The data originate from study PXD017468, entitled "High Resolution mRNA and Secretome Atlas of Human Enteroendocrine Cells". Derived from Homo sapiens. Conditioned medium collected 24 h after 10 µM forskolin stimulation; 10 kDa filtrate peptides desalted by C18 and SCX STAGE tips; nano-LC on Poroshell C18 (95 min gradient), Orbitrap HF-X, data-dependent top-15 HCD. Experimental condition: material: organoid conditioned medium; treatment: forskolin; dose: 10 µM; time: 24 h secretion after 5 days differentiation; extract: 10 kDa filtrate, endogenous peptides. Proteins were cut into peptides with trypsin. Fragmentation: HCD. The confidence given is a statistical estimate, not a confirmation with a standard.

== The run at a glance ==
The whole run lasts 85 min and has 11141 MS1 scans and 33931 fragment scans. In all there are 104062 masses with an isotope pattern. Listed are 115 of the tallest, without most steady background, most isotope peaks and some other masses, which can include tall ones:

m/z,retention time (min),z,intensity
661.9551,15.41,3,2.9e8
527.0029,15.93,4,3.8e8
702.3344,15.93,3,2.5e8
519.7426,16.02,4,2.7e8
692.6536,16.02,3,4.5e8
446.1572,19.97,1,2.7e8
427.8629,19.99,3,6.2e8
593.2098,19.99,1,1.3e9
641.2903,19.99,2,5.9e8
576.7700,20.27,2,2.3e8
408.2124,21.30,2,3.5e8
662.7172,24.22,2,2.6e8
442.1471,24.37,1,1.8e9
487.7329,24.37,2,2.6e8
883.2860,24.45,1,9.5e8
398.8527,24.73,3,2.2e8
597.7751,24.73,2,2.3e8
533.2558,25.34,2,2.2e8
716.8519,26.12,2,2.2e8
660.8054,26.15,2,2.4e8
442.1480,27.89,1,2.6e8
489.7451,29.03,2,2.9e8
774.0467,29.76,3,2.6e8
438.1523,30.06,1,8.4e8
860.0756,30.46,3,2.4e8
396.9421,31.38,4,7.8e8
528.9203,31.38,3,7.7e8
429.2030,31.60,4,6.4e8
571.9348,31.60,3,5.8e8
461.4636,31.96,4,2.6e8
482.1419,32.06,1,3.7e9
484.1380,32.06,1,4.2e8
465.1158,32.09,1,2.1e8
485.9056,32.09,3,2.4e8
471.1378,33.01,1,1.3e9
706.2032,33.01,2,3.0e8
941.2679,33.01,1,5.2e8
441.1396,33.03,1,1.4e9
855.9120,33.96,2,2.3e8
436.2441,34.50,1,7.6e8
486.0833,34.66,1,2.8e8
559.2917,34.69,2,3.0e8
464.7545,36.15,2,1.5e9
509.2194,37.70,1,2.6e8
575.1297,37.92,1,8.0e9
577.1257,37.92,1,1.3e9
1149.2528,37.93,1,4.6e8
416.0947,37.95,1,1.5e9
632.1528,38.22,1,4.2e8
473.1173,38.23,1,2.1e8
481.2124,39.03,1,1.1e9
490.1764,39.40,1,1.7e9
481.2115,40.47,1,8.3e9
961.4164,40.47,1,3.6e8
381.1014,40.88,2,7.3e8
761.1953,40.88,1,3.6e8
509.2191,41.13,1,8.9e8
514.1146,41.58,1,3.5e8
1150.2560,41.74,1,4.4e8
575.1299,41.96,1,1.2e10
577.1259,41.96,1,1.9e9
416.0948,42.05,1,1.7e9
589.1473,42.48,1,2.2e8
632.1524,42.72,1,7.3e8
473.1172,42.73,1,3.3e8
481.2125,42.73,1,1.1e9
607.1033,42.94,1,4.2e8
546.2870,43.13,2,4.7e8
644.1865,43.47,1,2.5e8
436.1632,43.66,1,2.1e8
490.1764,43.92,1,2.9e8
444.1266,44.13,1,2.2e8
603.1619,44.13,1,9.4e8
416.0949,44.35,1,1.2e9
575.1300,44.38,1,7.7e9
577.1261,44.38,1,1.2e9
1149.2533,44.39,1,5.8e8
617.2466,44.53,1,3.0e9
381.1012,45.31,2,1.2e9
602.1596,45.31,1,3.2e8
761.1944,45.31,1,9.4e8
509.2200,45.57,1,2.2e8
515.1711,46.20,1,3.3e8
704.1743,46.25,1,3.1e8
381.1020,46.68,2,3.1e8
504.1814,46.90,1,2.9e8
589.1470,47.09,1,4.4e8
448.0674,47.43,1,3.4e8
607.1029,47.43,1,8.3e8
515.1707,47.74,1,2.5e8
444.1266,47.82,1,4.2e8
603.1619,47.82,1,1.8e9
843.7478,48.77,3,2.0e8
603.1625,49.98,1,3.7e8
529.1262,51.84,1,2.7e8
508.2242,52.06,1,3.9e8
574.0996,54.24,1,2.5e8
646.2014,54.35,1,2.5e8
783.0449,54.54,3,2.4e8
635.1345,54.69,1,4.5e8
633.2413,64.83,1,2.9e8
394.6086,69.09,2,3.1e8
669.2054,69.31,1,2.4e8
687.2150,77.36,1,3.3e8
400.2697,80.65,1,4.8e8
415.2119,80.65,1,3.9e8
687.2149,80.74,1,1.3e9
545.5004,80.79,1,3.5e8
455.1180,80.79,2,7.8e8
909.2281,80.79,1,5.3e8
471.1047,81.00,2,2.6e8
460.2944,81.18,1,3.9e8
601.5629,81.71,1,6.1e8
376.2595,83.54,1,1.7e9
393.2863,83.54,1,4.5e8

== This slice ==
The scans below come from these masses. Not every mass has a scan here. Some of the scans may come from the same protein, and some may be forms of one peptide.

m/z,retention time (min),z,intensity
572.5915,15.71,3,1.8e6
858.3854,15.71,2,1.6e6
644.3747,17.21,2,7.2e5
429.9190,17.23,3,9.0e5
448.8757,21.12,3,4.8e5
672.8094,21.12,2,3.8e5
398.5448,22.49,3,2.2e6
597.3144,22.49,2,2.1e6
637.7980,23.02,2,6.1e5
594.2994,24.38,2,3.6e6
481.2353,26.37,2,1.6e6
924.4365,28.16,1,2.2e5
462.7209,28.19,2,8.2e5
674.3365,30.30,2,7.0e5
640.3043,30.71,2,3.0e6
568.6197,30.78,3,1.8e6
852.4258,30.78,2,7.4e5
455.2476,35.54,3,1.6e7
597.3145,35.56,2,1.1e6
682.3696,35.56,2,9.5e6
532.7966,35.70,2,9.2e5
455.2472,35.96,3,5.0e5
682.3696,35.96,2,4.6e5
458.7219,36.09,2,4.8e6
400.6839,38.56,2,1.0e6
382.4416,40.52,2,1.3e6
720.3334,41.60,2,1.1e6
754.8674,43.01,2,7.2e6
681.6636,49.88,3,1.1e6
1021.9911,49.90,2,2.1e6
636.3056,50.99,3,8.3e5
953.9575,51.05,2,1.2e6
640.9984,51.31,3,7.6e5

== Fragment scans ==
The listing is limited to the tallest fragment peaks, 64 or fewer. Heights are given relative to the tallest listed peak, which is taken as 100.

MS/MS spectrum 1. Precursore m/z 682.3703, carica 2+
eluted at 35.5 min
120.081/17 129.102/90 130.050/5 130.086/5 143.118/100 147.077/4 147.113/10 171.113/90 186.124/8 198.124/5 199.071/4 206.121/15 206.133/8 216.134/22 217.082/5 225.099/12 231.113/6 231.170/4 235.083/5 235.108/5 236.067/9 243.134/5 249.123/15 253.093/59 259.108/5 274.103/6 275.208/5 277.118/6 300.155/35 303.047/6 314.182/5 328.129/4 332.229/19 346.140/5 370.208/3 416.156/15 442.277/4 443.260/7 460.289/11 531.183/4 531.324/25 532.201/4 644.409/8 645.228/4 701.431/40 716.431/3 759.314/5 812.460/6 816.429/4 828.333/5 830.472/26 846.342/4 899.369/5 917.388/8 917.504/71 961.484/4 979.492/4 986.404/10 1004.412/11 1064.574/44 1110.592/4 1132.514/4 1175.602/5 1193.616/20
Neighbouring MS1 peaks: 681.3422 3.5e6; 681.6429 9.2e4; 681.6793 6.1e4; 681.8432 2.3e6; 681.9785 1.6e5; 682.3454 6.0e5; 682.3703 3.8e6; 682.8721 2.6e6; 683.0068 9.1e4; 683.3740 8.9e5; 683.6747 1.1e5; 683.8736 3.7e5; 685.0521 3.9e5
Interpretation: GLEFSEGLAQGKK
Conf.: secure
Source protein: Noggin (NOG, Q13253)
Peak identities:
| m/z | ion |
|---|---|
| 120.081 | F immonium |
| 129.102 | y1-H2O |
| 130.086 | y1-NH3 |
| 143.118 | a2 |
| 147.113 | y1 |
| 171.113 | b2 |
| 186.124 | int. GK |
| 199.071 | int. SE-H2O |
| 217.082 | int. SE |
| 235.108 | int. FS |
| 243.134 | int. LE |
| 249.123 | int. EF-CO |
| 259.108 | int. EF-H2O |
| 274.103 | int. SEG |
| 275.208 | y2 |
| 277.118 | int. EF |
| 300.155 | b3 |
| 314.182 | int. QGK |
| 332.229 | y3 |
| 370.208 | int. GLAQ |
| 442.277 | y4-H2O |
| 443.260 | y4-NH3 |
| 460.289 | y4 |
| 531.324 | y5 |
| 644.409 | y6 |
| 701.431 | y7 |
| 812.460 | y8-H2O |
| 830.472 | y8 |
| 917.504 | y9 |
| 1064.574 | y10 |
| 1175.602 | y11-H2O |
| 1193.616 | y11 |

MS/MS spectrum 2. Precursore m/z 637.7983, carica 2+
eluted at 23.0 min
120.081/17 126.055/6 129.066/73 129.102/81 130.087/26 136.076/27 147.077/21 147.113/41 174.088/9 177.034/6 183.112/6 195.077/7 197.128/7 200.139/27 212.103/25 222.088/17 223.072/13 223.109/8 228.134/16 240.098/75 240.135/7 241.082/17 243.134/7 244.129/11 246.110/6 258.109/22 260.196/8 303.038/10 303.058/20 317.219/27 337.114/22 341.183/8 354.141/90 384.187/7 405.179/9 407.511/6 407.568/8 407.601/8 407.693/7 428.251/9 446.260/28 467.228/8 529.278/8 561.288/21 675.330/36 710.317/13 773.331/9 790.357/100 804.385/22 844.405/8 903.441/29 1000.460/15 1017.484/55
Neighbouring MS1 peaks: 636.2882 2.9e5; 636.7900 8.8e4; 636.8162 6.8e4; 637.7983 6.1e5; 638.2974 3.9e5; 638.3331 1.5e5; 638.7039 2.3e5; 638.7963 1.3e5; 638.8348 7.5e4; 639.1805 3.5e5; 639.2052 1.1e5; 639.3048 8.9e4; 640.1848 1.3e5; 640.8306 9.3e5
Interpretation: EQNLDNDEGLK
Conf.: secure
Source protein: Programmed cell death 6-interacting protein (PDCD6IP, Q8WUM4)
Peak identities:
| m/z | ion |
|---|---|
| 129.102 | y1-H2O |
| 130.087 | y1-NH3 |
| 147.113 | y1 |
| 200.139 | int. NL-CO |
| 228.134 | int. NL |
| 240.098 | b2-H2O |
| 241.082 | b2-NH3 |
| 258.109 | b2 |
| 260.196 | y2 |
| 317.219 | y3 |
| 354.141 | b3-H2O |
| 428.251 | y4-H2O |
| 446.260 | y4 |
| 467.228 | b4-H2O |
| 561.288 | y5 |
| 675.330 | y6 |
| 773.331 | y7-NH3 |
| 790.357 | y7 |
| 903.441 | y8 |
| 1000.460 | y9-NH3 |
| 1017.484 | y9 |

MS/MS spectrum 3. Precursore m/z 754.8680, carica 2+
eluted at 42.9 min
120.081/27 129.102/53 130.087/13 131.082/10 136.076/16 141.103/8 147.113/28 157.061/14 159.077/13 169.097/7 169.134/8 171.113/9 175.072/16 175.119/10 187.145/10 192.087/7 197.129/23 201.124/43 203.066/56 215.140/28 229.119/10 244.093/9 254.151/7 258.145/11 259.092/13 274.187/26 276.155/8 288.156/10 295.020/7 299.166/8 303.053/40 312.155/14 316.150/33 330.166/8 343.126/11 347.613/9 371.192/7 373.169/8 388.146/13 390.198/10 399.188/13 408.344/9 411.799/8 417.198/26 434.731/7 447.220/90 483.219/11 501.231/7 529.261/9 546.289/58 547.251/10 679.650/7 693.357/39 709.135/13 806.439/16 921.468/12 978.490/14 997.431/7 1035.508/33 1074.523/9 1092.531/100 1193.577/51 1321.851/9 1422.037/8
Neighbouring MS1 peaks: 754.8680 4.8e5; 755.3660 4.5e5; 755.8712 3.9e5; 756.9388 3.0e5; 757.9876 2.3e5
Interpretation: SDLTGGGDLFVGNEK
Conf.: secure
Source protein: Keratin, type I cytoskeletal 20 (KRT20, P35900) (or a close relative)
Peak identities:
| m/z | ion |
|---|---|
| 120.081 | F immonium |
| 129.102 | y1-H2O |
| 130.087 | y1-NH3 |
| 131.082 | int. TG-CO |
| 147.113 | y1 |
| 159.077 | int. TG |
| 175.072 | a2 |
| 187.145 | int. LT-CO |
| 197.129 | int. LT-H2O |
| 201.124 | int. DL-CO |
| 203.066 | b2 |
| 215.140 | int. LT |
| 229.119 | int. DL |
| 244.093 | int. NE |
| 258.145 | y2-H2O |
| 276.155 | y2 |
| 288.156 | a3 |
| 312.155 | int. DLT-H2O |
| 316.150 | b3 |
| 330.166 | int. DLT |
| 373.169 | y3-NH3 |
| 390.198 | y3 |
| 399.188 | b4-H2O |
| 417.198 | b4 |
| 447.220 | y4 |
| 529.261 | y5-NH3 |
| 546.289 | y5 |
| 693.357 | y6 |
| 806.439 | y7 |
| 921.468 | y8 |
| 978.490 | y9 |
| 1035.508 | y10 |
| 1074.523 | y11-H2O |
| 1092.531 | y11 |
| 1193.577 | y12 |

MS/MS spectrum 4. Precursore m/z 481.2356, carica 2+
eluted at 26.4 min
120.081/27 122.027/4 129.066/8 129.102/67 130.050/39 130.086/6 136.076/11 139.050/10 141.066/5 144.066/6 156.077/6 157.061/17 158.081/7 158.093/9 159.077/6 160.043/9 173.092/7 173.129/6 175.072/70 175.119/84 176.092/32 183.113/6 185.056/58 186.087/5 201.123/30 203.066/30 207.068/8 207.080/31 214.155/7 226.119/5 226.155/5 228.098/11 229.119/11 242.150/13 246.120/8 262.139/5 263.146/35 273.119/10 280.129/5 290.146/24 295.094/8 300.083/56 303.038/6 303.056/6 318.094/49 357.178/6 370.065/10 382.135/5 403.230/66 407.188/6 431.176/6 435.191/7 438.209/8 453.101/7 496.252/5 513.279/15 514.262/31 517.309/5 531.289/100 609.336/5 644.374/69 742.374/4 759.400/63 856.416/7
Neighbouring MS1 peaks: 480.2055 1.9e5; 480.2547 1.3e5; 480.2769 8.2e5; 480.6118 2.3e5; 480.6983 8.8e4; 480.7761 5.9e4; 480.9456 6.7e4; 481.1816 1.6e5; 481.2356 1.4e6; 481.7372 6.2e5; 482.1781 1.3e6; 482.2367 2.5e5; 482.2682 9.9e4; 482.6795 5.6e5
Interpretation: DSDLQLDR
Conf.: secure
Source protein: Tubulin beta chain (TUBB, P07437)
Peak identities:
| m/z | ion |
|---|---|
| 158.093 | y1-NH3 |
| 175.072 | a2 |
| 175.119 | y1 |
| 185.056 | b2-H2O |
| 201.123 | int. DL-CO |
| 203.066 | b2 |
| 214.155 | int. LQ-CO |
| 229.119 | int. DL |
| 242.150 | int. LQ |
| 273.119 | y2-NH3 |
| 290.146 | y2 |
| 300.083 | b3-H2O |
| 318.094 | b3 |
| 357.178 | int. DLQ |
| 403.230 | y3 |
| 431.176 | b4 |
| 513.279 | y4-H2O |
| 514.262 | y4-NH3 |
| 531.289 | y4 |
| 644.374 | y5 |
| 742.374 | y6-NH3 |
| 759.400 | y6 |

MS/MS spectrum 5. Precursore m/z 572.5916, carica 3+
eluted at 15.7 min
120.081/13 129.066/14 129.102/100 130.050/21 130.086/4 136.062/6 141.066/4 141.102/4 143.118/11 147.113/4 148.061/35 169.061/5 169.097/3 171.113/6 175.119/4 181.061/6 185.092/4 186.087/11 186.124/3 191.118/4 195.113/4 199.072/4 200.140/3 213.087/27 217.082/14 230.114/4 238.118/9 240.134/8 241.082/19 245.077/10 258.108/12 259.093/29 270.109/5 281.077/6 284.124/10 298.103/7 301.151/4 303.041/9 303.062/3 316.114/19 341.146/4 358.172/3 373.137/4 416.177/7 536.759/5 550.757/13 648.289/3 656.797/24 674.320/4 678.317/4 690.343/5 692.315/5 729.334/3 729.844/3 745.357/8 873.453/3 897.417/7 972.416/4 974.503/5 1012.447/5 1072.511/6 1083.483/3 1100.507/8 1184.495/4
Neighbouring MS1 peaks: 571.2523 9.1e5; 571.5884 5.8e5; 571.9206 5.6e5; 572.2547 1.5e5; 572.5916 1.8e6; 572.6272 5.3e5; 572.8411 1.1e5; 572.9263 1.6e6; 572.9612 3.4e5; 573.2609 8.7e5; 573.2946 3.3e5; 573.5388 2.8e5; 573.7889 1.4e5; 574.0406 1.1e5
Interpretation: KGDDQSRQGGAPDAGQE
Conf.: probable
Source protein: T-complex protein 1 subunit gamma (CCT3, P49368)
Peak identities:
| m/z | ion |
|---|---|
| 130.050 | y1-H2O |
| 148.061 | y1 |
| 169.097 | b2-NH3 |
| 186.087 | int. GGA |
| 186.124 | b2 |
| 258.108 | y2-H2O |
| 259.093 | y2-NH3 |
| 284.124 | b3-NH3 |
| 301.151 | b3 |
| 316.114 | y3-NH3 |
| 341.146 | int. GAPD |
| 416.177 | b4 |
| 550.757 | b11^2 |
| 648.289 | b13-NH3^2 |
| 656.797 | b13^2 |
| 692.315 | b14^2 |
| 897.417 | b8-H2O |
| 1012.447 | b10-NH3 |
| 1072.511 | a11 |
| 1083.483 | b11-NH3 |
| 1100.507 | b11 |

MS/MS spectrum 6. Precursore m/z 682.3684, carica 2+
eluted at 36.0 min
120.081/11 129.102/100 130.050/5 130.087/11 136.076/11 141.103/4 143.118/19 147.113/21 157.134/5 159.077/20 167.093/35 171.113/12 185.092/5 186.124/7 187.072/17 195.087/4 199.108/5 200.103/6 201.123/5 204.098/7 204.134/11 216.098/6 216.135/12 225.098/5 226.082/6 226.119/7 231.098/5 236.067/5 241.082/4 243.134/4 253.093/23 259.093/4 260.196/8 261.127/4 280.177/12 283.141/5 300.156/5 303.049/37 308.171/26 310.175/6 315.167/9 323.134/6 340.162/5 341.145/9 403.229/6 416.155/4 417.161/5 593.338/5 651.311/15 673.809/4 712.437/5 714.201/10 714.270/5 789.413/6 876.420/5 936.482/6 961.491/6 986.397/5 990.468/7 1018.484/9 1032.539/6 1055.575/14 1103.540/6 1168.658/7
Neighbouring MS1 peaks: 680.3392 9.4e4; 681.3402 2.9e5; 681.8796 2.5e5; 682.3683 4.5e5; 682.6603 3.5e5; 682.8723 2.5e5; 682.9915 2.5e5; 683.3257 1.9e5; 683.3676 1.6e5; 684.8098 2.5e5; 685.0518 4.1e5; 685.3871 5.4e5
Interpretation: KGLEFSEGLAQGK
Conf.: probable
Source protein: Noggin (NOG, Q13253)
Peak identities:
| m/z | ion |
|---|---|
| 120.081 | F immonium |
| 129.102 | y1-H2O |
| 130.087 | y1-NH3 |
| 147.113 | y1 |
| 186.124 | b2 |
| 204.134 | y2 |
| 315.167 | y3-NH3 |
| 403.229 | y4 |
| 789.413 | y8 |
| 936.482 | y9 |
| 961.491 | b9 |
| 1032.539 | b10 |

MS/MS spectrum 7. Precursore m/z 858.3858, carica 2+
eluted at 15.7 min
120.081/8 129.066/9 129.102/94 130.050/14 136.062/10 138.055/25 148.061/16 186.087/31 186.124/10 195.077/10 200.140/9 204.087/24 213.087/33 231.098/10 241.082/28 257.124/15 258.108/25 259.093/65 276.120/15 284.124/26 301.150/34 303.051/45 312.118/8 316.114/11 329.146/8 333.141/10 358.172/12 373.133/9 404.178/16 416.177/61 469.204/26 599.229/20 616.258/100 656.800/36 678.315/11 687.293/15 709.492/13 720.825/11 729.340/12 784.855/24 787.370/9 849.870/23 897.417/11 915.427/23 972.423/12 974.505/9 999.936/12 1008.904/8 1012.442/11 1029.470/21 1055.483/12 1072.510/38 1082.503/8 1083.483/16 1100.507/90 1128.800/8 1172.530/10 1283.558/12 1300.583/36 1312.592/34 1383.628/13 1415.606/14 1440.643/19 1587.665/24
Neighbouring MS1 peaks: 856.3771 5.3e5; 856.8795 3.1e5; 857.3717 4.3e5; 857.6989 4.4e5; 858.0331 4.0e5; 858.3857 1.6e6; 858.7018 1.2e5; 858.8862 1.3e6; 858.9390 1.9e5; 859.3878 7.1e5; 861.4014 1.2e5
Same neutral mass as scan 5, in a different charge state and at about the same time. Shared peaks include scan 5's b2, b3, b4, b11, b13^2 and y1.
Interpretation: KGDDQSRQGGAPDAGQE
Conf.: secure
Source protein: T-complex protein 1 subunit gamma (CCT3, P49368)
Peak identities:
| m/z | ion |
|---|---|
| 129.066 | int. GA |
| 130.050 | y1-H2O |
| 148.061 | y1 |
| 186.087 | int. QG |
| 186.124 | b2 |
| 213.087 | int. PD |
| 257.124 | int. AGQ |
| 258.108 | y2-H2O |
| 259.093 | y2-NH3 |
| 276.120 | y2 |
| 284.124 | b3-NH3 |
| 301.150 | b3 |
| 316.114 | y3-NH3 |
| 333.141 | y3 |
| 404.178 | y4 |
| 416.177 | b4 |
| 469.204 | int. PDAGQ |
| 599.229 | y6-NH3 |
| 616.258 | y6 |
| 656.800 | b13^2 |
| 687.293 | y7 |
| 720.825 | b15^2 |
| 784.855 | b16^2 |
| 787.370 | b7 |
| 849.870 | precursor-NH3^2 |
| 897.417 | b8-H2O |
| 915.427 | b8 |
| 1012.442 | b10-NH3 |
| 1029.470 | b10 |
| 1072.510 | a11 |
| 1082.503 | b11-H2O |
| 1083.483 | b11-NH3 |
| 1100.507 | b11 |
| 1172.530 | y12 |
| 1283.558 | y13-NH3 |
| 1300.583 | y13 |
| 1312.592 | b13 |
| 1383.628 | b14 |
| 1415.606 | y14 |
| 1440.643 | b15 |
| 1587.665 | y16 |

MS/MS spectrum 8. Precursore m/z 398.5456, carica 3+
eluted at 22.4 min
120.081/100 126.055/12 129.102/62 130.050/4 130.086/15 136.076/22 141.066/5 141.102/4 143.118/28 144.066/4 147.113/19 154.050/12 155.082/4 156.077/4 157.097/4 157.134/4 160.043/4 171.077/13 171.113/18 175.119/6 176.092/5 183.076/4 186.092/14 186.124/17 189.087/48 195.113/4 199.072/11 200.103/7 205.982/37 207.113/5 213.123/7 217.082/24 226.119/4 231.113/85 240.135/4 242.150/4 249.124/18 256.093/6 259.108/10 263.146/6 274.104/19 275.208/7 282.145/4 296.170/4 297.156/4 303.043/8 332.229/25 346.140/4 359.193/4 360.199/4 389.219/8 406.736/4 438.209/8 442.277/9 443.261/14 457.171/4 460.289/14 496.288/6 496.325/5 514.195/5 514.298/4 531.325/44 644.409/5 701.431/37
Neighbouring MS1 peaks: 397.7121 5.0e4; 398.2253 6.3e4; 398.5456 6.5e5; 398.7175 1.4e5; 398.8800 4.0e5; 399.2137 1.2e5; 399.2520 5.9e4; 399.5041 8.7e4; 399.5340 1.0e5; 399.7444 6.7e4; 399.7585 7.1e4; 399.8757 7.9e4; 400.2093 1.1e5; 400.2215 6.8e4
Against scan 1, this peptide measures about 170.11 Da lighter. The peaks in common include scan 1's y1, y2, y3, y4, y5, y6 and y7.
Interpretation: EFSEGLAQGKK
Conf.: secure
Source protein: Noggin (NOG, Q13253)
Peak identities:
| m/z | ion |
|---|---|
| 120.081 | F immonium |
| 129.102 | y1-H2O |
| 130.086 | y1-NH3 |
| 147.113 | y1 |
| 242.150 | int. GLA |
| 249.124 | a2 |
| 256.093 | int. SEG-H2O |
| 259.108 | b2-H2O |
| 274.104 | int. SEG |
| 275.208 | y2 |
| 332.229 | y3 |
| 346.140 | b3-H2O |
| 406.736 | y8-H2O^2 |
| 442.277 | y4-H2O |
| 443.261 | y4-NH3 |
| 460.289 | y4 |
| 514.298 | y5-NH3 |
| 531.325 | y5 |
| 644.409 | y6 |
| 701.431 | y7 |

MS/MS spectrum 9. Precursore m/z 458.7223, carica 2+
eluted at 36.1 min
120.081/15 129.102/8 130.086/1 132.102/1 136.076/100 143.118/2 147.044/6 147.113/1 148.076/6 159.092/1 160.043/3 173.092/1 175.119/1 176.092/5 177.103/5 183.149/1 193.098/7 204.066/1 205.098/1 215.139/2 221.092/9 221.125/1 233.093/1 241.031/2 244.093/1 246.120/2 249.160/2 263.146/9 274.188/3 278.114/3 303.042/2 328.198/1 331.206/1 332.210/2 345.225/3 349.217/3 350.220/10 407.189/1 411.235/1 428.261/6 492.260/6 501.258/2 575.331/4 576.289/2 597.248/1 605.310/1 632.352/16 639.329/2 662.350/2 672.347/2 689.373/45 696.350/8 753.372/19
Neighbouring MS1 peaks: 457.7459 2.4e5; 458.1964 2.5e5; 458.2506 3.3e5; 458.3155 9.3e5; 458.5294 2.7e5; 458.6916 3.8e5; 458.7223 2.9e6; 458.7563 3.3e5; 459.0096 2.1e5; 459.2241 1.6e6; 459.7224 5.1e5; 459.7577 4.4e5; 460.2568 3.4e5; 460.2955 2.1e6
Interpretation: YGGFM[Oxidation]RGL
Conf.: secure
Source protein: Proenkephalin-A (PENK, P01210)
Peak identities:
| m/z | ion |
|---|---|
| 120.081 | F immonium |
| 132.102 | y1 |
| 136.076 | Y immonium |
| 177.103 | int. GF-CO |
| 193.098 | a2 |
| 205.098 | int. GF |
| 221.092 | b2 |
| 278.114 | b3 |
| 328.198 | y3-NH3 |
| 345.225 | y3 |
| 428.261 | y4-CH4SO |
| 492.260 | y4 |
| 575.331 | y5-CH4SO |
| 632.352 | y6-CH4SO |
| 639.329 | y5 |
| 689.373 | y7-CH4SO |
| 696.350 | y6 |
| 753.372 | y7 |

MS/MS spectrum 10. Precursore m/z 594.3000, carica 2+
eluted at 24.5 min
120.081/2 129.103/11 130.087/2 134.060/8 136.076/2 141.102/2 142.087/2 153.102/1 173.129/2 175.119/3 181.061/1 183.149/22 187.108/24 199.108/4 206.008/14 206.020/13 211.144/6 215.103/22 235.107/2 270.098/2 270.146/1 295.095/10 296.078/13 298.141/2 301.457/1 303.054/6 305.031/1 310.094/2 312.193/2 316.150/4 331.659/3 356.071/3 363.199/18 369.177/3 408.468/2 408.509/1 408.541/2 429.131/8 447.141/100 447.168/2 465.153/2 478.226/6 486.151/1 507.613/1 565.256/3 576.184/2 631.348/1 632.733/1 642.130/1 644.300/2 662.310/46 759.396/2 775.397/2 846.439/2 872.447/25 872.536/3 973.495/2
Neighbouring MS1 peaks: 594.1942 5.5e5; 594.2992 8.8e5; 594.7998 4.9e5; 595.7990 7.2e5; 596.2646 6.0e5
Interpretation: DVTPIPSDSTR
Conf.: secure
Source protein: Small ribosomal subunit protein uS11 (RPS14, P62263)
Peak identities:
| m/z | ion |
|---|---|
| 175.119 | y1 |
| 187.108 | a2 |
| 215.103 | b2 |
| 298.141 | b3-H2O |
| 312.193 | int. TPI |
| 316.150 | b3 |
| 331.659 | y6^2 |
| 363.199 | y3 |
| 478.226 | y4 |
| 565.256 | y5 |
| 644.300 | y6-H2O |
| 662.310 | y6 |
| 775.397 | y7 |
| 872.447 | y8 |
| 973.495 | y9 |

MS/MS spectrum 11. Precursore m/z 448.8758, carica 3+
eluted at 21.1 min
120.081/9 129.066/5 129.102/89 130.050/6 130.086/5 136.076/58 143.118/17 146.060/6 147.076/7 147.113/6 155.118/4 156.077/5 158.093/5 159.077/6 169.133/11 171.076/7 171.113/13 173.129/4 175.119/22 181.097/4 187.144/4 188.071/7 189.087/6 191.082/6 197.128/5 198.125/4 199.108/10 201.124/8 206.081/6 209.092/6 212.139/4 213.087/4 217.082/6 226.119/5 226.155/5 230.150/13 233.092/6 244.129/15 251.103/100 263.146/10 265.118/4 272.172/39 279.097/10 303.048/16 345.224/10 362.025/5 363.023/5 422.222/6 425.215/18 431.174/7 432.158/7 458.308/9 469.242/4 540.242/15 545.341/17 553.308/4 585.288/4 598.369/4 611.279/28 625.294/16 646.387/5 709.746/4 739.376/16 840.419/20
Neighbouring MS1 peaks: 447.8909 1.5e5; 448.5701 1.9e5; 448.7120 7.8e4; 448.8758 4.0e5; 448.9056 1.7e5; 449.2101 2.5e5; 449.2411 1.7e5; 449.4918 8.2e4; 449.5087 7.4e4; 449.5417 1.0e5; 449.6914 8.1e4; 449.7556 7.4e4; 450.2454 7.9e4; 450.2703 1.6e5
Interpretation: DYEPTKADSYR
Conf.: secure
Source protein: Ras-related protein Ral-A (RALA, P11233) (or a close relative)
Peak identities:
| m/z | ion |
|---|---|
| 136.076 | Y immonium |
| 158.093 | y1-NH3 |
| 175.119 | y1 |
| 251.103 | a2 |
| 279.097 | b2 |
| 425.215 | y3 |
| 469.242 | y8^2 |
| 540.242 | y4 |
| 611.279 | y5 |
| 739.376 | y6 |
| 840.419 | y7 |

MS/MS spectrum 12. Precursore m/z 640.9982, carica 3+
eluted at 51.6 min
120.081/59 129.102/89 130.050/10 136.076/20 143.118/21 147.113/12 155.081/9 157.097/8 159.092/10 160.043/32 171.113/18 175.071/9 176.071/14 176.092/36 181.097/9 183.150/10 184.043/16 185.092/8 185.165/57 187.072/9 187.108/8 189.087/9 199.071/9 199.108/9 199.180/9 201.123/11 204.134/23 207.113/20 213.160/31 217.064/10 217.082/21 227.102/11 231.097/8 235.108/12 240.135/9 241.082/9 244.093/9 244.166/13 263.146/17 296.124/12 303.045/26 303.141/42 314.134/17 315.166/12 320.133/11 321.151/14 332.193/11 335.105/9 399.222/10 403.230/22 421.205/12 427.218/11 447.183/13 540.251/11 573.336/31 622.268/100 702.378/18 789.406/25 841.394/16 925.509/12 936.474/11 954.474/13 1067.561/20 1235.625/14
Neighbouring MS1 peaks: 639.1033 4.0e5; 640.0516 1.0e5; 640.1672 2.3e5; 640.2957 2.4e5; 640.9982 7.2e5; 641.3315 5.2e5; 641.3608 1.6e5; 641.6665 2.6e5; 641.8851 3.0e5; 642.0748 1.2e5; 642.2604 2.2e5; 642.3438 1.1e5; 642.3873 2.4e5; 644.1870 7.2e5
Compared with scan 6, the neutral mass is about 557.25 Da heavier. The peaks in common include scan 6's y1, y2, y4, y8 and y9.
Interpretation: MPSEIKGLEFSEGLAQGK
Conf.: secure
Source protein: Noggin (NOG, Q13253)
Peak identities:
| m/z | ion |
|---|---|
| 120.081 | F immonium |
| 129.102 | y1-H2O |
| 147.113 | y1 |
| 187.108 | y2-NH3 |
| 204.134 | y2 |
| 296.124 | int. PSE-H2O |
| 314.134 | int. PSE |
| 315.166 | y3-NH3 |
| 332.193 | y3 |
| 403.230 | y4 |
| 427.218 | int. PSEI |
| 540.251 | b5-H2O |
| 573.336 | y6 |
| 702.378 | y7 |
| 789.406 | y8 |
| 936.474 | y9 |
| 1235.625 | y12 |

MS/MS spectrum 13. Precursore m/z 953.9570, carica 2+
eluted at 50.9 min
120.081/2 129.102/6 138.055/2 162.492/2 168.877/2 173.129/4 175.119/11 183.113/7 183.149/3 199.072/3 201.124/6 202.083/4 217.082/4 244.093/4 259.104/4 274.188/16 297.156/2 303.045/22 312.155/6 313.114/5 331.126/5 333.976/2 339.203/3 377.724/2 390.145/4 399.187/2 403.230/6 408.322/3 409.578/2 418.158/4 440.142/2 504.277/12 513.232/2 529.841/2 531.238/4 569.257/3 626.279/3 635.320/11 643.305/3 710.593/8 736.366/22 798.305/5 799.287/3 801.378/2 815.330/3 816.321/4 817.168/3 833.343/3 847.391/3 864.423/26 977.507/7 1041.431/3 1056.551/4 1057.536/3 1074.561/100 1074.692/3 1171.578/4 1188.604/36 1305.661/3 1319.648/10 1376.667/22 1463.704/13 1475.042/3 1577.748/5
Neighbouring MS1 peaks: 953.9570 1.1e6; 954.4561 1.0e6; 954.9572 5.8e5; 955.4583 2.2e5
Interpretation: LSENSGMNPIQTMTEVR
Conf.: secure
Source protein: T-complex protein 1 subunit epsilon (CCT5, P48643)
Peak identities:
| m/z | ion |
|---|---|
| 173.129 | a2 |
| 175.119 | y1 |
| 183.113 | b2-H2O |
| 199.072 | int. SE-H2O |
| 201.124 | b2 |
| 202.083 | int. NS |
| 217.082 | int. SE |
| 244.093 | int. EN |
| 259.104 | int. NSG |
| 274.188 | y2 |
| 312.155 | b3-H2O |
| 313.114 | int. SEN-H2O |
| 331.126 | int. SEN |
| 339.203 | int. PIQ |
| 390.145 | int. NSGM |
| 403.230 | y3 |
| 418.158 | int. SENS |
| 504.277 | y4 |
| 513.232 | b5-H2O |
| 531.238 | b5 |
| 635.320 | y5 |
| 736.366 | y6 |
| 815.330 | b8-H2O |
| 816.321 | b8-NH3 |
| 833.343 | b8 |
| 847.391 | y7-NH3 |
| 864.423 | y7 |
| 977.507 | y8 |
| 1056.551 | y9-H2O |
| 1057.536 | y9-NH3 |
| 1074.561 | y9 |
| 1171.578 | y10-NH3 |
| 1188.604 | y10 |
| 1319.648 | y11 |
| 1376.667 | y12 |
| 1463.704 | y13 |
| 1577.748 | y14 |

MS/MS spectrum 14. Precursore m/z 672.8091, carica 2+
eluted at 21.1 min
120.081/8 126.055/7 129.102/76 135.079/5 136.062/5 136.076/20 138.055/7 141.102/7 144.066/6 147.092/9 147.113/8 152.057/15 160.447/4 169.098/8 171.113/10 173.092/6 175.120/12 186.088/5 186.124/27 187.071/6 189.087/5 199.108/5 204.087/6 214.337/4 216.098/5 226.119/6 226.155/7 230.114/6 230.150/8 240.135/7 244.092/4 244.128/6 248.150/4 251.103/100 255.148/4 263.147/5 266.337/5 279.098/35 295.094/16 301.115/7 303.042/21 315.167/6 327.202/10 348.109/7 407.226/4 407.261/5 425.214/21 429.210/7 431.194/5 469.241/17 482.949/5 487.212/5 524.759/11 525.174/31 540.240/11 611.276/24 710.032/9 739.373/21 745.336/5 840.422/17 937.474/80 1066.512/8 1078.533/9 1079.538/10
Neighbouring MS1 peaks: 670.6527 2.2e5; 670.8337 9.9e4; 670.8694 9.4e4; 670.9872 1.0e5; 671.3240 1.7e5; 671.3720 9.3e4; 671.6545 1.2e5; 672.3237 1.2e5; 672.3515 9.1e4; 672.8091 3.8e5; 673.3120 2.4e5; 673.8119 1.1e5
Same neutral mass as scan 11, at another charge and at about the same time. Shared peaks include scan 11's b2, y1, y3, y4, y5, y6, y7 and y8^2.
Interpretation: DYEPTKADSYR
Conf.: secure
Source protein: Ras-related protein Ral-A (RALA, P11233) (or a close relative)
Peak identities:
| m/z | ion |
|---|---|
| 136.076 | Y immonium |
| 171.113 | int. PT-CO |
| 175.120 | y1 |
| 187.071 | int. AD |
| 199.108 | int. PT |
| 230.150 | int. TK |
| 251.103 | a2 |
| 279.098 | b2 |
| 315.167 | int. KAD |
| 327.202 | int. PTK |
| 425.214 | y3 |
| 469.241 | y8^2 |
| 524.759 | y9-H2O^2 |
| 540.240 | y4 |
| 611.276 | y5 |
| 739.373 | y6 |
| 840.422 | y7 |
| 937.474 | y8 |
| 1066.512 | y9 |

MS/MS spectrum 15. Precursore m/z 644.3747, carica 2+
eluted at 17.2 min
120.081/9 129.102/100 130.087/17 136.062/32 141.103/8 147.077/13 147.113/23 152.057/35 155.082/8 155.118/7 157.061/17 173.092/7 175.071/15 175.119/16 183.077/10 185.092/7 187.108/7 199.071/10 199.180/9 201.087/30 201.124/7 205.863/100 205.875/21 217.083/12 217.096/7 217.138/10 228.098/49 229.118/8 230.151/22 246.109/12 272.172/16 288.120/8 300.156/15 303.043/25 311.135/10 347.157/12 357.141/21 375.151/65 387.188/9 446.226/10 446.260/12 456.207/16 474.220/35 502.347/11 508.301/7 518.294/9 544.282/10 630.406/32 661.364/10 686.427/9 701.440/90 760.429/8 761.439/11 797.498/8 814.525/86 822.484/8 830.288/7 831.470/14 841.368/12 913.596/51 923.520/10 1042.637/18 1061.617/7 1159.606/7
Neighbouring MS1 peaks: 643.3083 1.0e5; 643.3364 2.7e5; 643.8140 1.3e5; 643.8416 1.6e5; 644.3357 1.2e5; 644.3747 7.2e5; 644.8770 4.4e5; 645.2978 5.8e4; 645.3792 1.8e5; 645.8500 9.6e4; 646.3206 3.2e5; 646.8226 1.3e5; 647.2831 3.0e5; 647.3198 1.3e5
Interpretation: SSAEVIAQARKK
Conf.: secure
Source protein: Dihydropyrimidinase-related protein 2 (DPYSL2, Q16555)
Peak identities:
| m/z | ion |
|---|---|
| 129.102 | y1-H2O |
| 130.087 | y1-NH3 |
| 147.077 | a2 |
| 147.113 | y1 |
| 157.061 | b2-H2O |
| 173.092 | int. AE-CO |
| 175.071 | b2 |
| 183.077 | int. AE-H2O |
| 201.087 | int. AE |
| 201.124 | int. EV-CO |
| 228.098 | b3-H2O |
| 229.118 | int. EV |
| 246.109 | b3 |
| 288.120 | int. SAE |
| 300.156 | int. AEV |
| 347.157 | a4 |
| 357.141 | b4-H2O |
| 375.151 | b4 |
| 387.188 | int. SAEV |
| 446.226 | a5 |
| 456.207 | b5-H2O |
| 474.220 | b5 |
| 502.347 | y4 |
| 630.406 | y5 |
| 701.440 | y6 |
| 797.498 | y7-NH3 |
| 814.525 | y7 |
| 913.596 | y8 |
| 1042.637 | y9 |

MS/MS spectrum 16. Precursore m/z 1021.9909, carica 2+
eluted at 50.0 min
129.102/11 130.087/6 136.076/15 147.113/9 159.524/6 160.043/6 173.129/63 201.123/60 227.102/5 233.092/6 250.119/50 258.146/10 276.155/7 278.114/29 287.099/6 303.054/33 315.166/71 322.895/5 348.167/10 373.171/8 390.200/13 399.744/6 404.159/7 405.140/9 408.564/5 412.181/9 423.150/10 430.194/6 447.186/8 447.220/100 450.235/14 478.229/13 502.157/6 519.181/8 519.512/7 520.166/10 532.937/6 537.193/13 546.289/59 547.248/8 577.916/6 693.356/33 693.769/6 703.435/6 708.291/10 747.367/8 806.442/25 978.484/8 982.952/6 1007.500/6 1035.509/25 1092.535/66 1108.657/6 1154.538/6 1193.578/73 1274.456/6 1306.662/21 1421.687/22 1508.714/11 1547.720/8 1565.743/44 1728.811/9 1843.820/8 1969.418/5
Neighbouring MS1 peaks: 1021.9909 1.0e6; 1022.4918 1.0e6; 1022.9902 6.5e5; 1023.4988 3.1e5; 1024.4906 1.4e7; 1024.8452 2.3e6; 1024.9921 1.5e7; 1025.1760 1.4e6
Against scan 3, the neutral mass is about 534.25 Da heavier. Shared peaks include scan 3's y4, y5, y6, y7, y9, y10, y11 and y12.
Interpretation: TVNYGSDLTGGGDLFVGNEK
Conf.: secure
Source protein: Keratin, type I cytoskeletal 20 (KRT20, P35900) (or a close relative)
Peak identities:
| m/z | ion |
|---|---|
| 129.102 | y1-H2O |
| 130.087 | y1-NH3 |
| 136.076 | Y immonium |
| 147.113 | y1 |
| 173.129 | a2 |
| 201.123 | b2 |
| 250.119 | int. NY-CO |
| 258.146 | y2-H2O |
| 276.155 | y2 |
| 278.114 | int. NY |
| 287.099 | int. GGGD |
| 315.166 | b3 |
| 373.171 | y3-NH3 |
| 390.200 | y3 |
| 423.150 | int. YGSD |
| 430.194 | y4-NH3 |
| 447.220 | y4 |
| 450.235 | a4 |
| 478.229 | b4 |
| 546.289 | y5 |
| 693.356 | y6 |
| 806.442 | y7 |
| 978.484 | y9 |
| 1035.509 | y10 |
| 1092.535 | y11 |
| 1193.578 | y12 |
| 1306.662 | y13 |
| 1421.687 | y14 |
| 1508.714 | y15 |
| 1547.720 | y16-H2O |
| 1565.743 | y16 |
| 1728.811 | y17 |

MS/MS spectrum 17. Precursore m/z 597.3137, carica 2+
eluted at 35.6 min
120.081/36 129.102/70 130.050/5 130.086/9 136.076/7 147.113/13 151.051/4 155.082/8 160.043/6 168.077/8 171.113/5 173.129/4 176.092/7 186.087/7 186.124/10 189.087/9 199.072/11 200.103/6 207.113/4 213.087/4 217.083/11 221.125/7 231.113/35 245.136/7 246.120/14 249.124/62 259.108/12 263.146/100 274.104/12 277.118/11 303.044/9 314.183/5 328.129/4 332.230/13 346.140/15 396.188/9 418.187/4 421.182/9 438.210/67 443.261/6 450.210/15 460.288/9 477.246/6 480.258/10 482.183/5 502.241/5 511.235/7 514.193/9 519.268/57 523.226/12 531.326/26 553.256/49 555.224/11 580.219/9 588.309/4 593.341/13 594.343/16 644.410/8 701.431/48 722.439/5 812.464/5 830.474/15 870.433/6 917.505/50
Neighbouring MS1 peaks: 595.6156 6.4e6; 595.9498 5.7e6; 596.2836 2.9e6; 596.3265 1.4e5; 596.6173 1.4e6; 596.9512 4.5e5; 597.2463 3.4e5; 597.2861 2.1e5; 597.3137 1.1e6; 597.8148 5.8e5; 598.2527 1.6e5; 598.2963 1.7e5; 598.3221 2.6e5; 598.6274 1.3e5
Same neutral mass as scan 8, at another charge, but 13 min later. Shared peaks include scan 8's y1, y3, y4, y5, y6 and y7.
Interpretation: EFSEGLAQGKK
Conf.: secure
Source protein: Noggin (NOG, Q13253)
Peak identities:
| m/z | ion |
|---|---|
| 120.081 | F immonium |
| 129.102 | y1-H2O |
| 130.086 | y1-NH3 |
| 147.113 | y1 |
| 249.124 | a2 |
| 259.108 | b2-H2O |
| 274.104 | int. SEG |
| 277.118 | b2 |
| 314.183 | int. QGK |
| 332.230 | y3 |
| 346.140 | b3-H2O |
| 443.261 | y4-NH3 |
| 460.288 | y4 |
| 531.326 | y5 |
| 588.309 | precursor-H2O^2 |
| 644.410 | y6 |
| 701.431 | y7 |
| 812.464 | y8-H2O |
| 830.474 | y8 |
| 917.505 | y9 |

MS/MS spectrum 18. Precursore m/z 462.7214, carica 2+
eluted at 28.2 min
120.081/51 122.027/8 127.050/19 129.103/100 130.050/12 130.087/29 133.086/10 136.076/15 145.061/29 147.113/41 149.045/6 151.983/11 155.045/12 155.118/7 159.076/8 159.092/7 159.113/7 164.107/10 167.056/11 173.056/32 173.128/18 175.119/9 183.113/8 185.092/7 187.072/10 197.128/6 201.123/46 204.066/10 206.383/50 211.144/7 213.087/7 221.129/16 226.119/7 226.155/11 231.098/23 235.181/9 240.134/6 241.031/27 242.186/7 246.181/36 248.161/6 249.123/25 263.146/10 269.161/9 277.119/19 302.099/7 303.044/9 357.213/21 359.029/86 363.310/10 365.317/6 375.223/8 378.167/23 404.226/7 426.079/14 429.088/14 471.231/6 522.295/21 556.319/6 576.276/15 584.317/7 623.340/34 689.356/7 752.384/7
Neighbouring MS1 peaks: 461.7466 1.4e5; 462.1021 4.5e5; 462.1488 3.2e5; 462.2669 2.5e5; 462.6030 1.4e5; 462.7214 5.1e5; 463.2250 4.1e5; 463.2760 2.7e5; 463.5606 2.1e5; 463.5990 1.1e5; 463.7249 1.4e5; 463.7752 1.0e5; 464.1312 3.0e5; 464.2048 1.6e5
Interpretation: DGETFEVK
Conf.: secure
Source protein: Methanethiol oxidase (SELENBP1, Q13228)
Peak identities:
| m/z | ion |
|---|---|
| 120.081 | F immonium |
| 129.103 | y1-H2O |
| 130.087 | y1-NH3 |
| 145.061 | a2 |
| 147.113 | y1 |
| 155.045 | b2-H2O |
| 173.056 | b2 |
| 246.181 | y2 |
| 302.099 | b3 |
| 357.213 | y3-H2O |
| 375.223 | y3 |
| 378.167 | int. ETF |
| 522.295 | y4 |
| 623.340 | y5 |
| 752.384 | y6 |

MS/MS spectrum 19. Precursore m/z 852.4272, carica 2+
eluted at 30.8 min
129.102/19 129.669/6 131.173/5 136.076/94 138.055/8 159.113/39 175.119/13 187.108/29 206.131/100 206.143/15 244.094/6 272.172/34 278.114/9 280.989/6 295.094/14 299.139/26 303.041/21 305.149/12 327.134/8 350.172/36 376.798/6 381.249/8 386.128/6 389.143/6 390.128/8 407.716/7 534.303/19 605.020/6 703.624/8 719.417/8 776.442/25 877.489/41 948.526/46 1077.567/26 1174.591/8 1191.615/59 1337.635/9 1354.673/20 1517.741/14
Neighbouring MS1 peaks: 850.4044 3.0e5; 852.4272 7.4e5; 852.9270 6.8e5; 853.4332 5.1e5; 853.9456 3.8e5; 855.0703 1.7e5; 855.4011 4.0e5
Interpretation: SVYYNEATGGKYVPR
Conf.: secure
Source protein: Tubulin beta chain (TUBB, P07437)
Peak identities:
| m/z | ion |
|---|---|
| 136.076 | Y immonium |
| 159.113 | a2 |
| 175.119 | y1 |
| 187.108 | b2 |
| 244.094 | int. NE |
| 272.172 | y2 |
| 278.114 | int. YN |
| 299.139 | int. YY-CO |
| 327.134 | int. YY |
| 350.172 | b3 |
| 534.303 | y4 |
| 719.417 | y6 |
| 776.442 | y7 |
| 877.489 | y8 |
| 948.526 | y9 |
| 1077.567 | y10 |
| 1174.591 | y11-NH3 |
| 1191.615 | y11 |
| 1354.673 | y12 |
| 1517.741 | y13 |

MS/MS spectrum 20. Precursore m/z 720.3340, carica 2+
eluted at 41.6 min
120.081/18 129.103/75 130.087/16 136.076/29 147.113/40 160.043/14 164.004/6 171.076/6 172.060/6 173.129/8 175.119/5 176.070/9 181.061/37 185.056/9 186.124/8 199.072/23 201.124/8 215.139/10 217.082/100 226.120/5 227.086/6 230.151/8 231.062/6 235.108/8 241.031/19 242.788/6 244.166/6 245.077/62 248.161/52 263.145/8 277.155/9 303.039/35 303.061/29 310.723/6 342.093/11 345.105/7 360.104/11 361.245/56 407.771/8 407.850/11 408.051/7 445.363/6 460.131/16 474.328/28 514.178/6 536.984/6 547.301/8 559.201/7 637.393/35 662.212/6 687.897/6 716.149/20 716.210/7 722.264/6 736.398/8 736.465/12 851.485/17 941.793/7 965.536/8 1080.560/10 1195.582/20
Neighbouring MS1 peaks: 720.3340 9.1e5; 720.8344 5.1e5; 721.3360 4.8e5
Interpretation: DEDDNDVYILTK
Conf.: secure
Source protein: Importin-5 (IPO5, O00410)
Peak identities:
| m/z | ion |
|---|---|
| 129.103 | y1-H2O |
| 130.087 | y1-NH3 |
| 136.076 | Y immonium |
| 147.113 | y1 |
| 215.139 | int. LT |
| 217.082 | a2 |
| 230.151 | y2-H2O |
| 231.062 | int. DD |
| 245.077 | b2 |
| 248.161 | y2 |
| 277.155 | int. YI |
| 342.093 | b3-H2O |
| 345.105 | int. DDN |
| 360.104 | b3 |
| 361.245 | y3 |
| 460.131 | int. DDND |
| 474.328 | y4 |
| 637.393 | y5 |
| 736.465 | y6 |
| 851.485 | y7 |
| 965.536 | y8 |
| 1080.560 | y9 |
| 1195.582 | y10 |

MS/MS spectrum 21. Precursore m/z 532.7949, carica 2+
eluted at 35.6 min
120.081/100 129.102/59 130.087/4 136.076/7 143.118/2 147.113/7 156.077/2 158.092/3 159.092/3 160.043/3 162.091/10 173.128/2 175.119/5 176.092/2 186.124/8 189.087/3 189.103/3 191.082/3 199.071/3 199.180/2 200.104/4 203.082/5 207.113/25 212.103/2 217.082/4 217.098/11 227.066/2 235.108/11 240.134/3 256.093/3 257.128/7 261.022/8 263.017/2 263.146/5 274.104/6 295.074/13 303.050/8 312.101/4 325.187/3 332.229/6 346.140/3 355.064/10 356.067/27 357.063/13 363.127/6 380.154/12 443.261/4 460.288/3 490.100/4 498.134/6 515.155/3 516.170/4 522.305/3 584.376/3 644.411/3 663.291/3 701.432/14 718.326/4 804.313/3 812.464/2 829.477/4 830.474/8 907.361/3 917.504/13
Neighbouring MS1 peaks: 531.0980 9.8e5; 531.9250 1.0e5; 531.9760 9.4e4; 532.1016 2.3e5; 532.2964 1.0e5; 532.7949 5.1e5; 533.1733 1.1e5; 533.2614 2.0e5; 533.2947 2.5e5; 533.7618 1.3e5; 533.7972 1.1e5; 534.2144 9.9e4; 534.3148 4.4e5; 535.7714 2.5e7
Relative to scan 17, the neutral mass is about 129.04 Da lighter. Recurring here: scan 17's y1, y3, y4, y6, y7, y8 and y9.
Interpretation: FSEGLAQGKK
Conf.: secure
Source protein: Noggin (NOG, Q13253)
Peak identities:
| m/z | ion |
|---|---|
| 120.081 | F immonium |
| 129.102 | y1-H2O |
| 130.087 | y1-NH3 |
| 147.113 | y1 |
| 186.124 | int. GK |
| 189.087 | int. SE-CO |
| 199.071 | int. SE-H2O |
| 200.104 | int. AQ |
| 207.113 | a2 |
| 217.082 | int. SE |
| 217.098 | b2-H2O |
| 235.108 | b2 |
| 256.093 | int. SEG-H2O |
| 274.104 | int. SEG |
| 332.229 | y3 |
| 346.140 | b3-H2O |
| 443.261 | y4-NH3 |
| 460.288 | y4 |
| 644.411 | y6 |
| 701.432 | y7 |
| 812.464 | y8-H2O |
| 830.474 | y8 |
| 917.504 | y9 |

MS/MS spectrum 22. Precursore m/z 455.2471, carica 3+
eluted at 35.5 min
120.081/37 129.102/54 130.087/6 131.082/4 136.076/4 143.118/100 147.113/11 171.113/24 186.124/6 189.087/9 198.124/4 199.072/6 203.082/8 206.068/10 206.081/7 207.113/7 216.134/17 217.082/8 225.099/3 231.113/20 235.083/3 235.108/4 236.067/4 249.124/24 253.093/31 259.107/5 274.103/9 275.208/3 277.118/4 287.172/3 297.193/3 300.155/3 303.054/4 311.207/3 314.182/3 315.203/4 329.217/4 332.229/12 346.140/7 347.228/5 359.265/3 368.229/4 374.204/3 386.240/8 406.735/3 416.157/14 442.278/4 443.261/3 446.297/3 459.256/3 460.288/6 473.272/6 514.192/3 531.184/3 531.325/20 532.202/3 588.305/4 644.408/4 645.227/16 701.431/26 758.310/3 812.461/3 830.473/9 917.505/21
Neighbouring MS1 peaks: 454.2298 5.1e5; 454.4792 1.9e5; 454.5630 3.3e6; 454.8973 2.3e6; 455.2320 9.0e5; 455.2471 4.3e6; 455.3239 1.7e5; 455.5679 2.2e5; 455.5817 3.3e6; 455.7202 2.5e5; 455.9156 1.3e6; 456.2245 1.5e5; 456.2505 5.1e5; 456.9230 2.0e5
The same neutral mass as scan 1, at another charge and at about the same time. Recurring here: scan 1's y2, y3, y4, y5, y6, y7, y8 and y9.
Interpretation: GLEFSEGLAQGKK
Conf.: secure
Source protein: Noggin (NOG, Q13253)
Peak identities:
| m/z | ion |
|---|---|
| 120.081 | F immonium |
| 129.102 | y1-H2O |
| 130.087 | y1-NH3 |
| 143.118 | a2 |
| 147.113 | y1 |
| 171.113 | b2 |
| 186.124 | int. GK |
| 189.087 | int. SE-CO |
| 199.072 | int. SE-H2O |
| 207.113 | int. FS-CO |
| 217.082 | int. SE |
| 235.108 | int. FS |
| 249.124 | int. EF-CO |
| 259.107 | int. EF-H2O |
| 274.103 | int. SEG |
| 275.208 | y2 |
| 277.118 | int. EF |
| 300.155 | b3 |
| 314.182 | int. QGK |
| 315.203 | y3-NH3 |
| 332.229 | y3 |
| 406.735 | y8-H2O^2 |
| 442.278 | y4-H2O |
| 443.261 | y4-NH3 |
| 459.256 | y9^2 |
| 460.288 | y4 |
| 531.325 | y5 |
| 588.305 | y11-H2O^2 |
| 644.408 | y6 |
| 701.431 | y7 |
| 812.461 | y8-H2O |
| 830.473 | y8 |
| 917.505 | y9 |

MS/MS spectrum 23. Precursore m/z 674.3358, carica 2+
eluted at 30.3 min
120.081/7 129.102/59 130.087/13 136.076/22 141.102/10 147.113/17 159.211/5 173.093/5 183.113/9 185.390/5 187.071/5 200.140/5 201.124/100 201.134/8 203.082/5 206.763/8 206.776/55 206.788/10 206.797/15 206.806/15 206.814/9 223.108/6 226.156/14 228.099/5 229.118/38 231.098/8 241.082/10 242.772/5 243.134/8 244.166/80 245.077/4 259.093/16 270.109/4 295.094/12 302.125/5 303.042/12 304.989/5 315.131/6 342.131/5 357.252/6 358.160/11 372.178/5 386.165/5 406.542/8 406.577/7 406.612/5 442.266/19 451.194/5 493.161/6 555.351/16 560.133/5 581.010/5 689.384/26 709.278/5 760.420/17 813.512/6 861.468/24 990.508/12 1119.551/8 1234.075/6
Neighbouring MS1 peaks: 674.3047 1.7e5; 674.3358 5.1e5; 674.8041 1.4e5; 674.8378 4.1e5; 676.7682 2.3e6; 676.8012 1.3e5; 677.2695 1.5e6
Interpretation: DLEETAGSTSIPK
Conf.: secure
Source protein: Nucleolar protein 56 (NOP56, O00567)
Peak identities:
| m/z | ion |
|---|---|
| 129.102 | y1-H2O |
| 130.087 | y1-NH3 |
| 147.113 | y1 |
| 173.093 | int. TA |
| 201.124 | a2 |
| 226.156 | y2-H2O |
| 229.118 | b2 |
| 231.098 | int. ET |
| 241.082 | int. EE-H2O |
| 243.134 | int. LE |
| 244.166 | y2 |
| 259.093 | int. EE |
| 357.252 | y3 |
| 358.160 | b3 |
| 372.178 | int. LEE |
| 689.384 | y7 |
| 760.420 | y8 |
| 861.468 | y9 |
| 990.508 | y10 |
| 1119.551 | y11 |

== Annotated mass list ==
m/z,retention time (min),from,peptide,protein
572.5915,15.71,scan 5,KGDDQSRQGGAPDAGQE,CCT3
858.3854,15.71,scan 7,KGDDQSRQGGAPDAGQE,CCT3
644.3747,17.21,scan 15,SSAEVIAQARKK,DPYSL2
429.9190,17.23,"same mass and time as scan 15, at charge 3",SSAEVIAQARKK,DPYSL2
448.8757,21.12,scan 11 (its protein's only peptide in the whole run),DYEPTKADSYR,RALA (or a close relative) (rests on one peptide)
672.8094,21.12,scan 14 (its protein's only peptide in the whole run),DYEPTKADSYR,RALA (or a close relative) (rests on one peptide)
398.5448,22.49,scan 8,EFSEGLAQGKK,NOG
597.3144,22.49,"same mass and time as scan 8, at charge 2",EFSEGLAQGKK,NOG
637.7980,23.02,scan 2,EQNLDNDEGLK,PDCD6IP
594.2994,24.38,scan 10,DVTPIPSDSTR,RPS14
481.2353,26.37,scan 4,DSDLQLDR,TUBB
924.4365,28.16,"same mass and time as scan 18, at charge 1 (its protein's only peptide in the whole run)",DGETFEVK,SELENBP1 (rests on one peptide)
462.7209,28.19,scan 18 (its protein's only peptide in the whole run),DGETFEVK,SELENBP1 (rests on one peptide)
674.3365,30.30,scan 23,DLEETAGSTSIPK,NOP56
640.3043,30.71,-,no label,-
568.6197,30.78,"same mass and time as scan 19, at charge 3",SVYYNEATGGKYVPR,TUBB
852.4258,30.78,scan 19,SVYYNEATGGKYVPR,TUBB
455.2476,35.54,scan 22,GLEFSEGLAQGKK,NOG
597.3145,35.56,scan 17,EFSEGLAQGKK,NOG
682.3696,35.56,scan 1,GLEFSEGLAQGKK,NOG
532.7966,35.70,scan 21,FSEGLAQGKK,NOG
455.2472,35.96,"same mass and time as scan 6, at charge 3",KGLEFSEGLAQGK,NOG
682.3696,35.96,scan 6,KGLEFSEGLAQGK,NOG
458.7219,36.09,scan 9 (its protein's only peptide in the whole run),YGGFM[Oxidation]RGL,PENK (rests on one peptide)
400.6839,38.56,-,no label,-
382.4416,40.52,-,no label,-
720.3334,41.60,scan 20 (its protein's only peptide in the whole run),DEDDNDVYILTK,IPO5 (rests on one peptide)
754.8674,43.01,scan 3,SDLTGGGDLFVGNEK,KRT20 (or a close relative)
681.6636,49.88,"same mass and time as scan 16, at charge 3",TVNYGSDLTGGGDLFVGNEK,KRT20 (or a close relative)
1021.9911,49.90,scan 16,TVNYGSDLTGGGDLFVGNEK,KRT20 (or a close relative)
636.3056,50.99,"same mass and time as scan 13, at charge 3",LSENSGMNPIQTMTEVR,CCT5
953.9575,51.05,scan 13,LSENSGMNPIQTMTEVR,CCT5
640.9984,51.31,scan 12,MPSEIKGLEFSEGLAQGK,NOG

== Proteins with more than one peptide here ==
- Scans 1, 6, 8, 12, 17, 21 and 22: 5 peptides of Noggin (NOG, Q13253). These scans cover residues 116-134 of its 232 residues.
- Scans 3 and 16: 2 peptides of Keratin, type I cytoskeletal 20 (KRT20, P35900). These scans cover residues 52-71 of its 424 residues.
- Scans 4 and 19: 2 peptides of Tubulin beta chain (TUBB, P07437). These scans cover residues 39-46 and 48-62 of its 444 residues.